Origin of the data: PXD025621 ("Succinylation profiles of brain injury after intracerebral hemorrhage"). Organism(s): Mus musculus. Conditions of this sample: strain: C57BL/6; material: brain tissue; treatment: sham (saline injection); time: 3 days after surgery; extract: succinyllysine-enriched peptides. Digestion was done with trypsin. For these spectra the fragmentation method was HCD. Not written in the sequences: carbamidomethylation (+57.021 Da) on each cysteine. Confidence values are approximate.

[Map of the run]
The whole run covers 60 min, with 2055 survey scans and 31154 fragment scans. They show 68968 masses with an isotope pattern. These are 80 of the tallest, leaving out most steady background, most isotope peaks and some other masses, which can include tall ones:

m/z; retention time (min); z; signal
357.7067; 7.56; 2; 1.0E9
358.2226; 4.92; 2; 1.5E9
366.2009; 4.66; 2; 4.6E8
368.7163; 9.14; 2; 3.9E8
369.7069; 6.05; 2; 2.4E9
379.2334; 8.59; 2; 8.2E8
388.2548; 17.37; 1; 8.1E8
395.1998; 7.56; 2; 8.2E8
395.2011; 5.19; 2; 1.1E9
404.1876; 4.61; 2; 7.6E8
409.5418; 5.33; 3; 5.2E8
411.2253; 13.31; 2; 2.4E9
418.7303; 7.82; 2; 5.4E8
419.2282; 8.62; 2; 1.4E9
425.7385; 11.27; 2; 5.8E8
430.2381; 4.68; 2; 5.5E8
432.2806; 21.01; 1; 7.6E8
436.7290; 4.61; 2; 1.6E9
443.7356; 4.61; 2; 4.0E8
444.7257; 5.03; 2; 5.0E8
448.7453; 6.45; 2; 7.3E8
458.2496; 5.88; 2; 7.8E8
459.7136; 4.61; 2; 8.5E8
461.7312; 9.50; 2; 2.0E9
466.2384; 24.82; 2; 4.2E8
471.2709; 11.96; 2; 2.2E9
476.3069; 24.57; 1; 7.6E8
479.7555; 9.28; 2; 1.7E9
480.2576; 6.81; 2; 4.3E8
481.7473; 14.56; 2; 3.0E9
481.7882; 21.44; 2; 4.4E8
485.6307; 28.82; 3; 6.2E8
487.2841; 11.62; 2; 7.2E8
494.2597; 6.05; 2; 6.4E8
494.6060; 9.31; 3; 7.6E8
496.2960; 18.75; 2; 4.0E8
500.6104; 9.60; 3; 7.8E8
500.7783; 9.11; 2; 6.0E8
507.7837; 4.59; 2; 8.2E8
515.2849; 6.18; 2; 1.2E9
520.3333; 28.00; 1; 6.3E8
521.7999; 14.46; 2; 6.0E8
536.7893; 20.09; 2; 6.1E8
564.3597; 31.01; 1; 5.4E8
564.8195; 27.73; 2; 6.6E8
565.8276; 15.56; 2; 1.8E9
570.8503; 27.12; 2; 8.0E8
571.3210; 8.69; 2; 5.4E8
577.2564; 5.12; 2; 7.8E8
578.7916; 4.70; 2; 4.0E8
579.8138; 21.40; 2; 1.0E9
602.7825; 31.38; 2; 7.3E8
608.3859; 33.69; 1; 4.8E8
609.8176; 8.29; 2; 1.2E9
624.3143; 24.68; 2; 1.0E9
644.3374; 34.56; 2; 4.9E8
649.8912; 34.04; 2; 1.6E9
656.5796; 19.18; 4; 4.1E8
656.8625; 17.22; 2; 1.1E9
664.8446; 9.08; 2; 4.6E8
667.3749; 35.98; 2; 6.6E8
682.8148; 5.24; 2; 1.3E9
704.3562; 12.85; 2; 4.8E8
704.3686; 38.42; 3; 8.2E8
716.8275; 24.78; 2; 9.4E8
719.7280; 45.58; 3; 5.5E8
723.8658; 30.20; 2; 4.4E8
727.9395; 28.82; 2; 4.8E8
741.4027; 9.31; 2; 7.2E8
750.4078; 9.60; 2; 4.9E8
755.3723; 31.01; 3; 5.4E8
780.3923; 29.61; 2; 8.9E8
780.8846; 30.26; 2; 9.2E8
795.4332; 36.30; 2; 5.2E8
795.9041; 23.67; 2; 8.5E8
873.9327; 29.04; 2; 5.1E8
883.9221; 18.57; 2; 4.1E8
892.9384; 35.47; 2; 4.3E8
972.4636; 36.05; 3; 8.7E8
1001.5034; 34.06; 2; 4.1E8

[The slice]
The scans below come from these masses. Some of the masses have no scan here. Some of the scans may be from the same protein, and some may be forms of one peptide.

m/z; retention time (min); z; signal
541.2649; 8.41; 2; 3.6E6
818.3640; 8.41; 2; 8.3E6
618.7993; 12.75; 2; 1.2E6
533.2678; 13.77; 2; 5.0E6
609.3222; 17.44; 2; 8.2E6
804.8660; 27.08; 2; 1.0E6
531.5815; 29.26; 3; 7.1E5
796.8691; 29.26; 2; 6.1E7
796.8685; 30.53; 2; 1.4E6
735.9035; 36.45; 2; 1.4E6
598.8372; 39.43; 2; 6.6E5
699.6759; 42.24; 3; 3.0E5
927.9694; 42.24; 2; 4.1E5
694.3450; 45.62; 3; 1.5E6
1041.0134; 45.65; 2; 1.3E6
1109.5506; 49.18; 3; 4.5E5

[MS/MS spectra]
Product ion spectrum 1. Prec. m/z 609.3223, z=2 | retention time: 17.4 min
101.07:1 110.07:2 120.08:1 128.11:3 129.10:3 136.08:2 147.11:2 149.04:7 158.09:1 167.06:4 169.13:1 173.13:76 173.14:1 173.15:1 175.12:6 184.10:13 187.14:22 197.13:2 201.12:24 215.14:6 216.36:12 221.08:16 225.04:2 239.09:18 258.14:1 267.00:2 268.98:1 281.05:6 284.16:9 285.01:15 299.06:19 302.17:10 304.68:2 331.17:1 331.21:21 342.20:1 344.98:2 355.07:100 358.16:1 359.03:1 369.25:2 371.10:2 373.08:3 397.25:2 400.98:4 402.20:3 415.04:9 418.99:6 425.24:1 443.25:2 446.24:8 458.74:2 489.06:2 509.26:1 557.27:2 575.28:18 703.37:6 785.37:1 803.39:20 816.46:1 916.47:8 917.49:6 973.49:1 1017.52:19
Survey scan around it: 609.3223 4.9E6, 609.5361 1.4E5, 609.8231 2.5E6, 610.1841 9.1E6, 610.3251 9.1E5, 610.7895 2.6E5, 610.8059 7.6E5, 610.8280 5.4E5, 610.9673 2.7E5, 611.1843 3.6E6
Ranking: {"SITLK(+100.02)EDGVR": 0.90}
Protein: Solute carrier family 25 member 3 (Slc25a3, Q8VEM8)
Peak annotations: 158.09 [y1-NH3], 173.13 [a2], 175.12 [y1], 187.14 [int. IT-CO], 197.13 [int. IT-H2O], 201.12 [b2], 215.14 [int. IT], 284.16 [b3-H2O], 302.17 [b3], 331.21 [y3], 342.20 [int. LK(+100.02)], 358.16 [int. K(+100.02)E], 397.25 [b4-H2O], 402.20 [y6(2+)], 425.24 [int. TLK(+100.02)-H2O], 443.25 [int. TLK(+100.02)], 446.24 [y4], 458.74 [y7(2+)], 509.26 [y8(2+)], 557.27 [y5-H2O], 575.28 [y5], 803.39 [y6], 916.47 [y7], 1017.52 [y8]

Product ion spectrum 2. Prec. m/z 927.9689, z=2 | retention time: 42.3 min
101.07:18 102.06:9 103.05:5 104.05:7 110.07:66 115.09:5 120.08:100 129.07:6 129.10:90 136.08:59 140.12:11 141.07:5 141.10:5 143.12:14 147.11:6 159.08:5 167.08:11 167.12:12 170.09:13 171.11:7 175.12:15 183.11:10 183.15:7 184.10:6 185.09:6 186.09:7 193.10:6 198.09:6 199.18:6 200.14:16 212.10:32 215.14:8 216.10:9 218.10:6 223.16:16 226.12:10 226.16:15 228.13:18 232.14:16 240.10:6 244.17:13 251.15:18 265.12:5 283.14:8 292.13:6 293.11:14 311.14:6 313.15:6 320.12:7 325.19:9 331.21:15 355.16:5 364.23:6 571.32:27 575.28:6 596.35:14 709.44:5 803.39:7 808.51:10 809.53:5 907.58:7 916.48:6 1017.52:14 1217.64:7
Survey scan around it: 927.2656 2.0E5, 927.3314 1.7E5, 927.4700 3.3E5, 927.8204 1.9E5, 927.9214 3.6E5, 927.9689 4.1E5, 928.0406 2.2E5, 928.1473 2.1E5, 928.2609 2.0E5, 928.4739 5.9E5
Ranking: {"GIFN(+0.98)GFSITLK(+100.02)EDGVR as its M+1 isotope": 0.40, "other": 0.60}
Protein: Solute carrier family 25 member 3 (Slc25a3, Q8VEM8), if the peptide is right
Peak annotations: 102.06 [imm. E], 120.08 [imm. F], 143.12 [a2], 171.11 [b2], 175.12 [y1], 292.13 [int. GFS], 320.12 [int. FN(+0.98)G], 331.21 [y3], 575.28 [y5], 803.39 [y6], 916.48 [y7], 1017.52 [y8], 1217.64 [y10]

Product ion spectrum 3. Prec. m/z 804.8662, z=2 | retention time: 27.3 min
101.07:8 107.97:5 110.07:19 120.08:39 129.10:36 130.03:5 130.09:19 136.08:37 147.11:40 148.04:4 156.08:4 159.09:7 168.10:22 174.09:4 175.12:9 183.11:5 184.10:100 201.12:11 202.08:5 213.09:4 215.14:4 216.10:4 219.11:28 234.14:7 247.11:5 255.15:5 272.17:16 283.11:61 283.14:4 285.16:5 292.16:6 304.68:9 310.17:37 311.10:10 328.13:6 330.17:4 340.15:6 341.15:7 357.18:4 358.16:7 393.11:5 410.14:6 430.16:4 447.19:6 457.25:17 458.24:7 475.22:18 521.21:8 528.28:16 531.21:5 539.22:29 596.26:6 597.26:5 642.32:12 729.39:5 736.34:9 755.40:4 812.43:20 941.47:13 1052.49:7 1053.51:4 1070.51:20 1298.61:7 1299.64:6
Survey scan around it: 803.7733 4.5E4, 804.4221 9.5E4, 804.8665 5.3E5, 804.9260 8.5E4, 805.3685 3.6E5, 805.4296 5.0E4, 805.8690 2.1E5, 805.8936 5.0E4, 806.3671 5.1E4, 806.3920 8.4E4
Ranking: {"M(+15.99)YK(+100.02)EEGLNAFYK": 0.99}
Protein: Solute carrier family 25 member 3 (Slc25a3, Q8VEM8)
Peak annotations: 120.08 [imm. F], 129.10 [y1-H2O], 130.09 [y1-NH3], 136.08 [imm. Y], 147.11 [y1], 219.11 [int. AF], 247.11 [b2-CH4SO], 283.11 [a2], 285.16 [int. GLN], 292.16 [y2-H2O], 310.17 [y2], 311.10 [b2], 330.17 [int. K(+100.02)E-CO], 358.16 [int. K(+100.02)E], 457.25 [y3], 475.22 [b3-CH4SO], 521.21 [b3-H2O], 528.28 [y4], 539.22 [b3], 642.32 [y5], 755.40 [y6], 812.43 [y7], 941.47 [y8], 1052.49 [y9-H2O], 1070.51 [y9], 1298.61 [y10]

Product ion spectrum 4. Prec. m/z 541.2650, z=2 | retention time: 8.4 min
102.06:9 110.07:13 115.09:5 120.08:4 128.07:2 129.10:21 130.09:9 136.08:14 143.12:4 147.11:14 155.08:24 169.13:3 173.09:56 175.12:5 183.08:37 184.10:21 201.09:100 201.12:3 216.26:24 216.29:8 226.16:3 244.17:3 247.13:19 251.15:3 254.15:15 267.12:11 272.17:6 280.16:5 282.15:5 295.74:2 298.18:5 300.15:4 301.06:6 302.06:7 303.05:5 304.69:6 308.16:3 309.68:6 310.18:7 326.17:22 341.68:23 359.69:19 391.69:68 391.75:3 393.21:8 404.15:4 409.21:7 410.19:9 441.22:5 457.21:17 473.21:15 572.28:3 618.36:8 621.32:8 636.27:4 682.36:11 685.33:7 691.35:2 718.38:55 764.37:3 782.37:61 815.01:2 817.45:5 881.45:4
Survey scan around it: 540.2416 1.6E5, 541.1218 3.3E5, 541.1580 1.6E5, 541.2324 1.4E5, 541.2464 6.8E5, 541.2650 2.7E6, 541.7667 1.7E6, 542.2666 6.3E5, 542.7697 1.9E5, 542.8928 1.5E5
Ranking: {"EAVPK(+100.02)M(+15.99)YK": 0.99}
Protein: Solute carrier family 25 member 3 (Slc25a3, Q8VEM8)
Peak annotations: 102.06 [a1], 129.10 [y1-H2O], 130.09 [y1-NH3], 136.08 [imm. Y], 147.11 [y1], 173.09 [a2], 183.08 [b2-H2O], 201.09 [b2], 282.15 [b3-H2O], 298.18 [int. PK(+100.02)-CO], 300.15 [b3], 310.18 [y2], 326.17 [int. PK(+100.02)], 359.69 [y5-CH4SO(2+)], 391.69 [y5(2+)], 393.21 [y3-CH4SO], 441.22 [y6(2+)], 457.21 [y3], 473.21 [int. PK(+100.02)M(+15.99)], 572.28 [int. VPK(+100.02)M(+15.99)], 621.32 [y4-CH4SO], 636.27 [int. PK(+100.02)M(+15.99)Y], 685.33 [y4], 718.38 [y5-CH4SO], 782.37 [y5], 817.45 [y6-CH4SO], 881.45 [y6]

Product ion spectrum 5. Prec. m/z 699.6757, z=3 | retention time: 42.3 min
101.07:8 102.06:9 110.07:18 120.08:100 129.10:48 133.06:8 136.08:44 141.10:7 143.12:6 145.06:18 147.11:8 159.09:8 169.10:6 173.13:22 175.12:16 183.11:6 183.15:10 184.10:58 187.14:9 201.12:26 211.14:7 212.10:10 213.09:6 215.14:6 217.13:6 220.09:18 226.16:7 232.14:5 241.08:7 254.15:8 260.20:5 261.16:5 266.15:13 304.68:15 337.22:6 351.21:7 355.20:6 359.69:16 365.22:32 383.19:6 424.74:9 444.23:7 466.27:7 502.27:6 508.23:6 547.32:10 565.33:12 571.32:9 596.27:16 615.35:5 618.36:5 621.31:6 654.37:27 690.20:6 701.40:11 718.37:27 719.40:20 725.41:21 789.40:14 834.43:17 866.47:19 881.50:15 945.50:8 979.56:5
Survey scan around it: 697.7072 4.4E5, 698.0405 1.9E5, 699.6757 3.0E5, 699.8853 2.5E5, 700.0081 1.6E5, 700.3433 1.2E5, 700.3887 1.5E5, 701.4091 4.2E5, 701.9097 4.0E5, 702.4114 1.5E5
Ranking: {"EEGLNAFYK(+100.02)GVAPLWM(+15.99)R": 0.90}
Protein: Solute carrier family 25 member 3 (Slc25a3, Q8VEM8)
Peak annotations: 102.06 [a1], 120.08 [imm. F], 136.08 [imm. Y], 159.09 [imm. W], 175.12 [y1], 241.08 [b2-H2O], 359.69 [y5(2+)], 444.23 [y3-CH4SO], 508.23 [y3], 596.27 [b6-H2O], 621.31 [y4], 654.37 [y5-CH4SO], 718.37 [y5], 725.41 [y6-CH4SO], 789.40 [y6], 881.50 [y8-CH4SO], 945.50 [y8]

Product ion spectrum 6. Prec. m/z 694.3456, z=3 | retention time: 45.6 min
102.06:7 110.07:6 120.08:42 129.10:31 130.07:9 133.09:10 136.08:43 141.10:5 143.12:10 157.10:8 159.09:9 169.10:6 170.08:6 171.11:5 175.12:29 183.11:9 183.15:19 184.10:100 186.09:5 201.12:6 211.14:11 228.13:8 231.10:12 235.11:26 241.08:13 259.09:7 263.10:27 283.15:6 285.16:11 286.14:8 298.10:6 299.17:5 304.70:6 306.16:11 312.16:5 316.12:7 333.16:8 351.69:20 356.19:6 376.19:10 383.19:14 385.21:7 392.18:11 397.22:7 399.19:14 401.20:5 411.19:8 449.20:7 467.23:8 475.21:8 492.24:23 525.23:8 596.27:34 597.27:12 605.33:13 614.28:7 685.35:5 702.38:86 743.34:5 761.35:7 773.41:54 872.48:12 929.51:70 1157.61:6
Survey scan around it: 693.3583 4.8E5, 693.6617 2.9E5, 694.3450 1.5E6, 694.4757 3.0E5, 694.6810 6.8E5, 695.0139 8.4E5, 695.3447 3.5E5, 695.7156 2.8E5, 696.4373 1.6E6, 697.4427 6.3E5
Against scan 5, the neutral mass is about 15.99 Da lighter. Shared peaks include scan 5's y1. Shifted by that mass, divided by the ion's charge: scan 5's y3 to 492.24, y4 to 605.33, y5 to 702.38, y5(2+) to 351.69, y6 to 773.41.
Ranking: {"EEGLNAFYK(+100.02)GVAPLWMR": 0.99}
Protein: Solute carrier family 25 member 3 (Slc25a3, Q8VEM8)
Peak annotations: 102.06 [a1], 120.08 [imm. F], 129.10 [int. GV-CO], 136.08 [imm. Y], 141.10 [int. AP-CO], 143.12 [int. GL-CO], 157.10 [int. GV], 159.09 [imm. W], 169.10 [int. AP], 171.11 [int. GL], 175.12 [y1], 183.15 [int. PL-CO], 186.09 [int. NA], 211.14 [int. PL], 228.13 [int. LN], 231.10 [a2], 241.08 [b2-H2O], 259.09 [b2], 285.16 [int. GLN], 286.14 [int. K(+100.02)G], 298.10 [b3-H2O], 299.17 [int. LNA], 306.16 [y2], 316.12 [b3], 333.16 [int. NAF], 351.69 [y5(2+)], 356.19 [int. GLNA], 385.21 [int. K(+100.02)GV], 392.18 [int. YK(+100.02)], 397.22 [int. PLW], 411.19 [b4-H2O], 449.20 [int. YK(+100.02)G], 475.21 [y3-NH3], 492.24 [y3], 525.23 [b5-H2O], 596.27 [b6-H2O], 605.33 [y4], 614.28 [b6], 685.35 [y5-NH3], 702.38 [y5], 743.34 [b7-H2O], 761.35 [b7], 773.41 [y6], 872.48 [y7], 929.51 [y8], 1157.61 [y9]

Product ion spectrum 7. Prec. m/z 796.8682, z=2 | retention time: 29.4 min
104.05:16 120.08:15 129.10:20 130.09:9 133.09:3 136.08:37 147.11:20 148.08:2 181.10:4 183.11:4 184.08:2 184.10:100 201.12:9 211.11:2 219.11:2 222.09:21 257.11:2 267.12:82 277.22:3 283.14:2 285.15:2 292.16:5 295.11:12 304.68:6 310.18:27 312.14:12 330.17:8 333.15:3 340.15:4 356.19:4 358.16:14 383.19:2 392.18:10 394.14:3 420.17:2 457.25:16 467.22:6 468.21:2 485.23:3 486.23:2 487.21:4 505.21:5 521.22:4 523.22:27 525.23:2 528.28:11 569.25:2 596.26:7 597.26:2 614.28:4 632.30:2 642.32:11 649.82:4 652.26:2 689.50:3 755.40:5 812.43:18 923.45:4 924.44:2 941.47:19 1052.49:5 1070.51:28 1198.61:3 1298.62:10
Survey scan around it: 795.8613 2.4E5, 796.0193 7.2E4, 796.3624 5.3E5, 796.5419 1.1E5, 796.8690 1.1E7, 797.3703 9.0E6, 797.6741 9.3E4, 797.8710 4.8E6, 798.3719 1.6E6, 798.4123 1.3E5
Against scan 3, this peptide measures about 16.00 Da lighter. Recurring here: scan 3's y3, y4, y5, y6, y7, y8, y9 and y10. Moved by the same mass: scan 3's b2 to 295.11, b3 to 523.22.
Ranking: {"MYK(+100.02)EEGLNAFYK": 0.99}
Protein: Solute carrier family 25 member 3 (Slc25a3, Q8VEM8)
Peak annotations: 104.05 [imm. M], 120.08 [imm. F], 129.10 [y1-H2O], 130.09 [y1-NH3], 136.08 [imm. Y], 147.11 [y1], 219.11 [int. AF], 267.12 [a2], 285.15 [int. GLN], 292.16 [y2-H2O], 295.11 [b2], 310.18 [y2], 330.17 [int. K(+100.02)E-CO], 333.15 [int. NAF], 340.15 [int. K(+100.02)E-H2O], 356.19 [int. GLNA], 358.16 [int. K(+100.02)E], 392.18 [int. YK(+100.02)], 457.25 [y3], 487.21 [int. K(+100.02)EE], 505.21 [b3-H2O], 521.22 [int. YK(+100.02)E], 523.22 [b3], 528.28 [y4], 642.32 [y5], 649.82 [y10(2+)], 652.26 [b4], 755.40 [y6], 812.43 [y7], 923.45 [y8-H2O], 924.44 [y8-NH3], 941.47 [y8], 1052.49 [y9-H2O], 1070.51 [y9], 1298.62 [y10]

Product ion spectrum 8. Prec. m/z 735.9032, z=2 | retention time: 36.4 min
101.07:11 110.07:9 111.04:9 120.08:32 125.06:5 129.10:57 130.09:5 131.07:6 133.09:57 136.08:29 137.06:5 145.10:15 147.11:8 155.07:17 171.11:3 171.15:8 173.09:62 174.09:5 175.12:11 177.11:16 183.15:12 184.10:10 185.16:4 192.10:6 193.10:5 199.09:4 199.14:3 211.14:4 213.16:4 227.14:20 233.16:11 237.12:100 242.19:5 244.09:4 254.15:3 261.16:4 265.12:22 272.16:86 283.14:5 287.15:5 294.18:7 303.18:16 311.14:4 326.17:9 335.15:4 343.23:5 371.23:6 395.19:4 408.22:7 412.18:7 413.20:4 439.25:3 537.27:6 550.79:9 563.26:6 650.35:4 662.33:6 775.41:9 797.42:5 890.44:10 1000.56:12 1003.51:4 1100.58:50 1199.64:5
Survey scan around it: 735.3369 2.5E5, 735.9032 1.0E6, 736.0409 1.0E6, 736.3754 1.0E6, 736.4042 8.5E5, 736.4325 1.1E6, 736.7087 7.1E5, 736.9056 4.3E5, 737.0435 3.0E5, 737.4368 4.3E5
Ranking: {"TAVVPLDLVK(+100.02)CR": 0.90}
Protein: Solute carrier family 25 member 3 (Slc25a3, Q8VEM8)
Peak annotations: 145.10 [a2], 173.09 [b2], 174.09 [b2 M+1], 175.12 [y1], 254.15 [b3-H2O], 272.16 [b3], 326.17 [int. PLD], 335.15 [y2], 343.23 [a4], 371.23 [b4], 439.25 [int. PLDL], 550.79 [y8(2+)], 563.26 [y3], 662.33 [y4], 775.41 [y5], 890.44 [y6], 1003.51 [y7], 1100.58 [y8], 1199.64 [y9]

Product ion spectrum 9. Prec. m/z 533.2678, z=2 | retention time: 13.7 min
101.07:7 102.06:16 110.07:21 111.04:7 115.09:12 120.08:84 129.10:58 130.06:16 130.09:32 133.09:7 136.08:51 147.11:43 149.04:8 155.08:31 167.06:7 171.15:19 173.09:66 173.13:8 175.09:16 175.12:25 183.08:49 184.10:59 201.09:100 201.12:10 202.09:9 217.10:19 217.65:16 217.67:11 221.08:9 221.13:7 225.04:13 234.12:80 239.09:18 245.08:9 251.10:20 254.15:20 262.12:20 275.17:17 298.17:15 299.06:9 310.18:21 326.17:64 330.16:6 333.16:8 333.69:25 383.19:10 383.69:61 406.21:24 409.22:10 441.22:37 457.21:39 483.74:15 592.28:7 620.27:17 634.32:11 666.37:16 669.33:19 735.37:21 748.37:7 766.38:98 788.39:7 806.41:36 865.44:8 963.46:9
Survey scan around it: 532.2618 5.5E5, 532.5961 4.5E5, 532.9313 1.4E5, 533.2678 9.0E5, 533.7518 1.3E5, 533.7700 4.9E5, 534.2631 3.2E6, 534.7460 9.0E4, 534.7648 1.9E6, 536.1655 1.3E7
Against scan 4, the neutral mass is about 15.99 Da lighter. The peaks in common include scan 4's b2, y1 and y2. Shifted by that mass, divided by the ion's charge: scan 4's y3 to 441.22, y4 to 669.33, y5 to 766.38, y5(2+) to 383.69, y6 to 865.44.
Ranking: {"EAVPK(+100.02)MYK": 0.99}
Protein: Solute carrier family 25 member 3 (Slc25a3, Q8VEM8)
Peak annotations: 102.06 [a1], 129.10 [y1-H2O], 130.09 [y1-NH3], 136.08 [imm. Y], 147.11 [y1], 173.09 [a2], 183.08 [b2-H2O], 201.09 [b2], 310.18 [y2], 383.69 [y5(2+)], 441.22 [y3], 457.21 [int. PK(+100.02)M], 620.27 [int. PK(+100.02)MY], 669.33 [y4], 766.38 [y5], 865.44 [y6]

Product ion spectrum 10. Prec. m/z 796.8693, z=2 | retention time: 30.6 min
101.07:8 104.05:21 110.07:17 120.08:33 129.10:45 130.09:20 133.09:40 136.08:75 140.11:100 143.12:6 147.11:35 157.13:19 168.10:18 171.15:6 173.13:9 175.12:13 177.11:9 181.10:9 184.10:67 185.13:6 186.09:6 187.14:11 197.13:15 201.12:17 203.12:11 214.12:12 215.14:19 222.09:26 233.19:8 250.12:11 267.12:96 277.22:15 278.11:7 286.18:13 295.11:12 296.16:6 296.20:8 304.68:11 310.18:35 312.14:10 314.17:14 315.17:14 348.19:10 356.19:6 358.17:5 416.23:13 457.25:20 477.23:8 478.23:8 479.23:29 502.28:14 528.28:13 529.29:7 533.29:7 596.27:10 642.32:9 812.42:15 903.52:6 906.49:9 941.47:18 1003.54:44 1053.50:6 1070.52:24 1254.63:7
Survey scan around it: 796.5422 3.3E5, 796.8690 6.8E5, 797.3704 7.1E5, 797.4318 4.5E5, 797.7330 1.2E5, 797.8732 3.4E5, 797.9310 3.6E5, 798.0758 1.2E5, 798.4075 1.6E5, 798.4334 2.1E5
Same precursor as scan 7. The peaks in common include that scan's y1, y2, y3, y4, y5, y7, y8 and y9.
Ranking: {"MYK(+100.02)EEGLNAFYK": 0.99}
Protein: Solute carrier family 25 member 3 (Slc25a3, Q8VEM8)
Peak annotations: 104.05 [imm. M], 120.08 [imm. F], 129.10 [y1-H2O], 130.09 [y1-NH3], 136.08 [imm. Y], 147.11 [y1], 267.12 [a2], 295.11 [b2], 310.18 [y2], 356.19 [int. GLNA], 457.25 [y3], 528.28 [y4], 642.32 [y5], 812.42 [y7], 941.47 [y8], 1053.50 [y9-NH3], 1070.52 [y9]

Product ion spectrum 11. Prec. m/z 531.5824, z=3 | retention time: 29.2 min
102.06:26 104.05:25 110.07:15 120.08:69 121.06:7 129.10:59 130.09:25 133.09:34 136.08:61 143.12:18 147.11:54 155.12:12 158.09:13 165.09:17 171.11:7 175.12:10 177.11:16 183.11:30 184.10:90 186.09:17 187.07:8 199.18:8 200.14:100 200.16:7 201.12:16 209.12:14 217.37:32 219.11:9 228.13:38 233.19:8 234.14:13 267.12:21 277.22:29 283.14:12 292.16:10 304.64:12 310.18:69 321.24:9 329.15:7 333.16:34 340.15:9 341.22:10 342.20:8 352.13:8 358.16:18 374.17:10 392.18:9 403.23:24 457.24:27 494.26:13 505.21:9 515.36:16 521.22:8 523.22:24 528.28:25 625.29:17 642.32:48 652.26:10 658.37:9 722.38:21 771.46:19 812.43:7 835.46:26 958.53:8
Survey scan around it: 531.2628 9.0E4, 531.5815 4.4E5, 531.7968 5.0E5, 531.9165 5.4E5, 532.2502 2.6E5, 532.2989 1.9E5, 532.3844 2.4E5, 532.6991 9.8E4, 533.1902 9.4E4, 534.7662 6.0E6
The same neutral mass as scan 10, in a different charge state. Shared peaks include scan 10's y1, y2, y3, y4, y5 and y7.
Ranking: {"MYK(+100.02)EEGLNAFYK": 0.99}
Protein: Solute carrier family 25 member 3 (Slc25a3, Q8VEM8)
Peak annotations: 102.06 [imm. E], 104.05 [imm. M], 120.08 [imm. F], 129.10 [y1-H2O], 130.09 [y1-NH3], 136.08 [imm. Y], 147.11 [y1], 267.12 [a2], 292.16 [y2-H2O], 310.18 [y2], 333.16 [int. NAF], 457.24 [y3], 505.21 [b3-H2O], 521.22 [int. YK(+100.02)E], 523.22 [b3], 528.28 [y4], 625.29 [y5-NH3], 642.32 [y5], 652.26 [b4], 812.43 [y7]

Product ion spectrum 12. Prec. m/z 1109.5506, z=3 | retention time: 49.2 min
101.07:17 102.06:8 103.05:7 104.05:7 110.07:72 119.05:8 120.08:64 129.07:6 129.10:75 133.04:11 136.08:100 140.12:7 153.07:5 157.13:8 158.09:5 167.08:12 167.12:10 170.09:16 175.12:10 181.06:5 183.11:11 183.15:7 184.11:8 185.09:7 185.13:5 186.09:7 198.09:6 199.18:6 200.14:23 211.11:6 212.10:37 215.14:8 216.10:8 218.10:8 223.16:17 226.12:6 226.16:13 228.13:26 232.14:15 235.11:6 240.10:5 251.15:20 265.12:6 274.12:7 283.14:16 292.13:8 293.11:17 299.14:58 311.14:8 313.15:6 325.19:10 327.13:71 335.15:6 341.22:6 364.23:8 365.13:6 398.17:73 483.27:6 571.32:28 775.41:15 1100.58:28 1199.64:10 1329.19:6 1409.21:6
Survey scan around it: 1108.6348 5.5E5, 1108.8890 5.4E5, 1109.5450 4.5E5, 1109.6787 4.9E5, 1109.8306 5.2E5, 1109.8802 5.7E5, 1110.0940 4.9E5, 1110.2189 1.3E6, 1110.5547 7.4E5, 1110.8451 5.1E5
Compared with scan 8, this peptide measures about 1855.84 Da heavier. The peaks in common include that scan's y1, y2, y5, y8 and y9.
Ranking: {"YYALCGFGGVLSCGLTHTAVVPLDLVK(+100.02)CR": 0.90}
Protein: Solute carrier family 25 member 3 (Slc25a3, Q8VEM8)
Peak annotations: 110.07 [imm. H], 120.08 [imm. F], 133.04 [imm. C(cam)], 136.08 [imm. Y], 157.13 [int. AL-CO], 158.09 [y1-NH3], 175.12 [y1], 185.13 [int. AL], 215.14 [int. LT], 235.11 [int. YA], 274.12 [int. LC], 299.14 [a2], 327.13 [b2], 335.15 [y2], 365.13 [int. CGF], 398.17 [b3], 775.41 [y5], 1100.58 [y8], 1199.64 [y9]

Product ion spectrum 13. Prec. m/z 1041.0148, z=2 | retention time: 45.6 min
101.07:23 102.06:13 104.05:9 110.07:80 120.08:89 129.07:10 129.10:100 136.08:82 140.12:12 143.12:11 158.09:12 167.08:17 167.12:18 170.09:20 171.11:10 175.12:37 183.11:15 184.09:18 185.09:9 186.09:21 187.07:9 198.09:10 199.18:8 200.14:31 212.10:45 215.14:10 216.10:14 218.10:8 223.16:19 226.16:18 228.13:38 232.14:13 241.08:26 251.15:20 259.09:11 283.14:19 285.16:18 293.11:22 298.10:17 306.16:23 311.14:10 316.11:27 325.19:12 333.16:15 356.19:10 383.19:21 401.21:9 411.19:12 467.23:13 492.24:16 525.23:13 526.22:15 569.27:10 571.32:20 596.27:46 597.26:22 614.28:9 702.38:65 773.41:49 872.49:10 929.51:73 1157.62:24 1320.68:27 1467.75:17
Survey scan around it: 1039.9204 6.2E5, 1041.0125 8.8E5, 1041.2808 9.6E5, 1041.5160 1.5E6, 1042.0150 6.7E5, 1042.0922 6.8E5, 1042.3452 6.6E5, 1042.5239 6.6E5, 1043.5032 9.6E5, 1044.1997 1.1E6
Same neutral mass as scan 6, in a different charge state and at about the same time. Recurring here: scan 6's y1, y2, y3, y5, y6, y7, y8 and y9.
Ranking: {"EEGLNAFYK(+100.02)GVAPLWMR": 0.99}
Protein: Solute carrier family 25 member 3 (Slc25a3, Q8VEM8)
Peak annotations: 102.06 [a1], 104.05 [imm. M], 120.08 [imm. F], 136.08 [imm. Y], 143.12 [int. GL-CO], 158.09 [y1-NH3], 171.11 [int. GL], 175.12 [y1], 186.09 [int. NA], 187.07 [int. EG], 200.14 [int. LN-CO], 228.13 [int. LN], 241.08 [b2-H2O], 259.09 [b2], 283.14 [int. FY-CO], 285.16 [int. GLN], 298.10 [b3-H2O], 306.16 [y2], 311.14 [int. FY], 316.11 [b3], 325.19 [int. GVAP], 333.16 [int. NAF], 356.19 [int. GLNA], 411.19 [b4-H2O], 492.24 [y3], 525.23 [b5-H2O], 526.22 [b5-NH3], 596.27 [b6-H2O], 614.28 [b6], 702.38 [y5], 773.41 [y6], 872.49 [y7], 929.51 [y8], 1157.62 [y9], 1320.68 [y10], 1467.75 [y11]

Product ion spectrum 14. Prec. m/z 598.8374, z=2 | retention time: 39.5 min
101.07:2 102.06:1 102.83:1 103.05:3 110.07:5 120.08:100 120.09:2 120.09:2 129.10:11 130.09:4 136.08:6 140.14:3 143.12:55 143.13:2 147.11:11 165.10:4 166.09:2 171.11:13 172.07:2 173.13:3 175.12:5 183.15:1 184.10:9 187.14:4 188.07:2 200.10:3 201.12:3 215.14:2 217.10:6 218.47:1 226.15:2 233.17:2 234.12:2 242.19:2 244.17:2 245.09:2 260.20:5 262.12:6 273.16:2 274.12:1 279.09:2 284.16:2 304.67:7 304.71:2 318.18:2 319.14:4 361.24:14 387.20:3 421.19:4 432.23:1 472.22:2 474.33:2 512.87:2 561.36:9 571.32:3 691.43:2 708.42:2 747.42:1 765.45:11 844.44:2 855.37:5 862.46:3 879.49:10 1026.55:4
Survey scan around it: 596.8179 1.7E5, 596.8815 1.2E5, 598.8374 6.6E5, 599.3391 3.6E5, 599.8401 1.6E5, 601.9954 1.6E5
Ranking: {"GIFNGFSITLK": 0.99}
Protein: Solute carrier family 25 member 3 (Slc25a3, Q8VEM8)
Peak annotations: 120.08 [imm. F], 129.10 [y1-H2O], 130.09 [y1-NH3], 143.12 [a2], 147.11 [y1], 171.11 [b2], 172.07 [int. NG], 173.13 [int. SI-CO], 187.14 [int. IT-CO], 201.12 [int. SI], 215.14 [int. IT], 234.12 [int. FN-CO], 242.19 [y2-H2O], 260.20 [y2], 262.12 [int. FN], 318.18 [b3], 319.14 [int. FNG], 361.24 [y3], 432.23 [b4], 472.22 [b5-NH3], 474.33 [y4], 561.36 [y5], 708.42 [y6], 765.45 [y7], 862.46 [y8-NH3], 879.49 [y8], 1026.55 [y9]

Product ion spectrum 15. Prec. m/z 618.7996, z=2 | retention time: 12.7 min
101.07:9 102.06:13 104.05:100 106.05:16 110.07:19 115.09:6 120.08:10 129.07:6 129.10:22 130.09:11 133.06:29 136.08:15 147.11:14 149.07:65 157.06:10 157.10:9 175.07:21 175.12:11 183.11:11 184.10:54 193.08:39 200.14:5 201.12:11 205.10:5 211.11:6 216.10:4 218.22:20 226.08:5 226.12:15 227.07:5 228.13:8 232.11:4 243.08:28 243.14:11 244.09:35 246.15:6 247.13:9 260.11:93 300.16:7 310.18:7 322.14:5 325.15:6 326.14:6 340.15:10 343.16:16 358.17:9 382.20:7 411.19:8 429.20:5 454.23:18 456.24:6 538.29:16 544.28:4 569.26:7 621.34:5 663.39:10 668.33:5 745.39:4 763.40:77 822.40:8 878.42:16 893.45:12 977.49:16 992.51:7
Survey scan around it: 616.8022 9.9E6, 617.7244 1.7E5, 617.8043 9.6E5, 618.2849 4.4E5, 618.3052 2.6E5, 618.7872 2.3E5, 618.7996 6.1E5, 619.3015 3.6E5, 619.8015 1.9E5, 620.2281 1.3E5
Ranking: {"MQVDPQK(+100.02)YK": 0.99}
Protein: Solute carrier family 25 member 3 (Slc25a3, Q8VEM8)
Peak annotations: 101.07 [imm. Q], 104.05 [imm. M], 129.10 [y1-H2O], 130.09 [y1-NH3], 136.08 [imm. Y], 147.11 [y1], 232.11 [a2], 243.08 [b2-NH3], 260.11 [b2], 310.18 [y2], 343.16 [int. QVD], 382.20 [y5(2+)], 454.23 [int. PQK(+100.02)], 538.29 [y3], 544.28 [y8-H2O(2+)], 569.26 [int. DPQK(+100.02)], 763.40 [y5], 878.42 [y6], 977.49 [y7]

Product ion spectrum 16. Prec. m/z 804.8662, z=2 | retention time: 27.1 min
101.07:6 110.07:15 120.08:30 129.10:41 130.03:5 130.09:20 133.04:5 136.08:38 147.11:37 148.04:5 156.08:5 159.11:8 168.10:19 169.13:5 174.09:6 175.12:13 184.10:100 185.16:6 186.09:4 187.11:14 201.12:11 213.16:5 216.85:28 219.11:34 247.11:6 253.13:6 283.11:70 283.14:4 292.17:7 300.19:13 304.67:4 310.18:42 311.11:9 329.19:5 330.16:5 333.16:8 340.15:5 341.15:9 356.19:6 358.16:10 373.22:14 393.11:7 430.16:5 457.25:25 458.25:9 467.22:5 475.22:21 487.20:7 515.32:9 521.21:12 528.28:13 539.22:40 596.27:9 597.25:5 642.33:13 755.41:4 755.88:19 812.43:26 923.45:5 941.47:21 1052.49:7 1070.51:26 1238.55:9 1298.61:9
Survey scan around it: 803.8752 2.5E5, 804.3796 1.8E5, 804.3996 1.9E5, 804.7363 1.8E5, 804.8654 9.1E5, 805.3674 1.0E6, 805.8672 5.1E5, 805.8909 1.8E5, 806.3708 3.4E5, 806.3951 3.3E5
The same precursor as scan 3 and at about the same time. Recurring here: that scan's y3, y4, y5, y6, y7, y8, y9 and y10.
Ranking: {"M(+15.99)YK(+100.02)EEGLNAFYK": 0.99}
Protein: Solute carrier family 25 member 3 (Slc25a3, Q8VEM8)
Peak annotations: 120.08 [imm. F], 129.10 [y1-H2O], 130.09 [y1-NH3], 136.08 [imm. Y], 147.11 [y1], 186.09 [int. NA], 219.11 [int. AF], 247.11 [b2-CH4SO], 283.11 [a2], 292.17 [y2-H2O], 310.18 [y2], 311.11 [b2], 330.16 [int. K(+100.02)E-CO], 333.16 [int. NAF], 340.15 [int. K(+100.02)E-H2O], 356.19 [int. GLNA], 358.16 [int. K(+100.02)E], 457.25 [y3], 475.22 [b3-CH4SO], 487.20 [int. K(+100.02)EE], 521.21 [b3-H2O], 528.28 [y4], 539.22 [b3], 642.33 [y5], 755.41 [y6], 812.43 [y7], 923.45 [y8-H2O], 941.47 [y8], 1070.51 [y9], 1298.61 [y10]

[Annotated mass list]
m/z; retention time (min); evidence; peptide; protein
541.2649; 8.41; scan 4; EAVPK(+100.02)M(+15.99)YK; Slc25a3
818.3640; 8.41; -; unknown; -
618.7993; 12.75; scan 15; MQVDPQK(+100.02)YK; Slc25a3
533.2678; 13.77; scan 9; EAVPK(+100.02)MYK; Slc25a3
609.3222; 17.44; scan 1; SITLK(+100.02)EDGVR; Slc25a3
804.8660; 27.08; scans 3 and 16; M(+15.99)YK(+100.02)EEGLNAFYK; Slc25a3
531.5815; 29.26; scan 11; MYK(+100.02)EEGLNAFYK; Slc25a3
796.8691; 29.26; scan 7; MYK(+100.02)EEGLNAFYK; Slc25a3
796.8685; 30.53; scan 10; MYK(+100.02)EEGLNAFYK; Slc25a3
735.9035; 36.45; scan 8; TAVVPLDLVK(+100.02)CR; Slc25a3
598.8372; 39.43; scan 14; GIFNGFSITLK; Slc25a3
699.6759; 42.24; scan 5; EEGLNAFYK(+100.02)GVAPLWM(+15.99)R; Slc25a3
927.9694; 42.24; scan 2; GIFN(+0.98)GFSITLK(+100.02)EDGVR as its M+1 isotope (only a guess); Slc25a3, if the peptide is right
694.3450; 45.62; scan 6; EEGLNAFYK(+100.02)GVAPLWMR; Slc25a3
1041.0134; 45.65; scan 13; EEGLNAFYK(+100.02)GVAPLWMR; Slc25a3
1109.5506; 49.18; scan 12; YYALCGFGGVLSCGLTHTAVVPLDLVK(+100.02)CR; Slc25a3

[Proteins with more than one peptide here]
- Scans 1, 3, 4, 5, 6, 7, 8, 9, 10, 11, 12, 13, 14, 15 and 16: 8 peptides of Solute carrier family 25 member 3 (Slc25a3, Q8VEM8). These scans cover residues 59-112 and 197-221 of its 357 residues. Scan 2 may belong here too.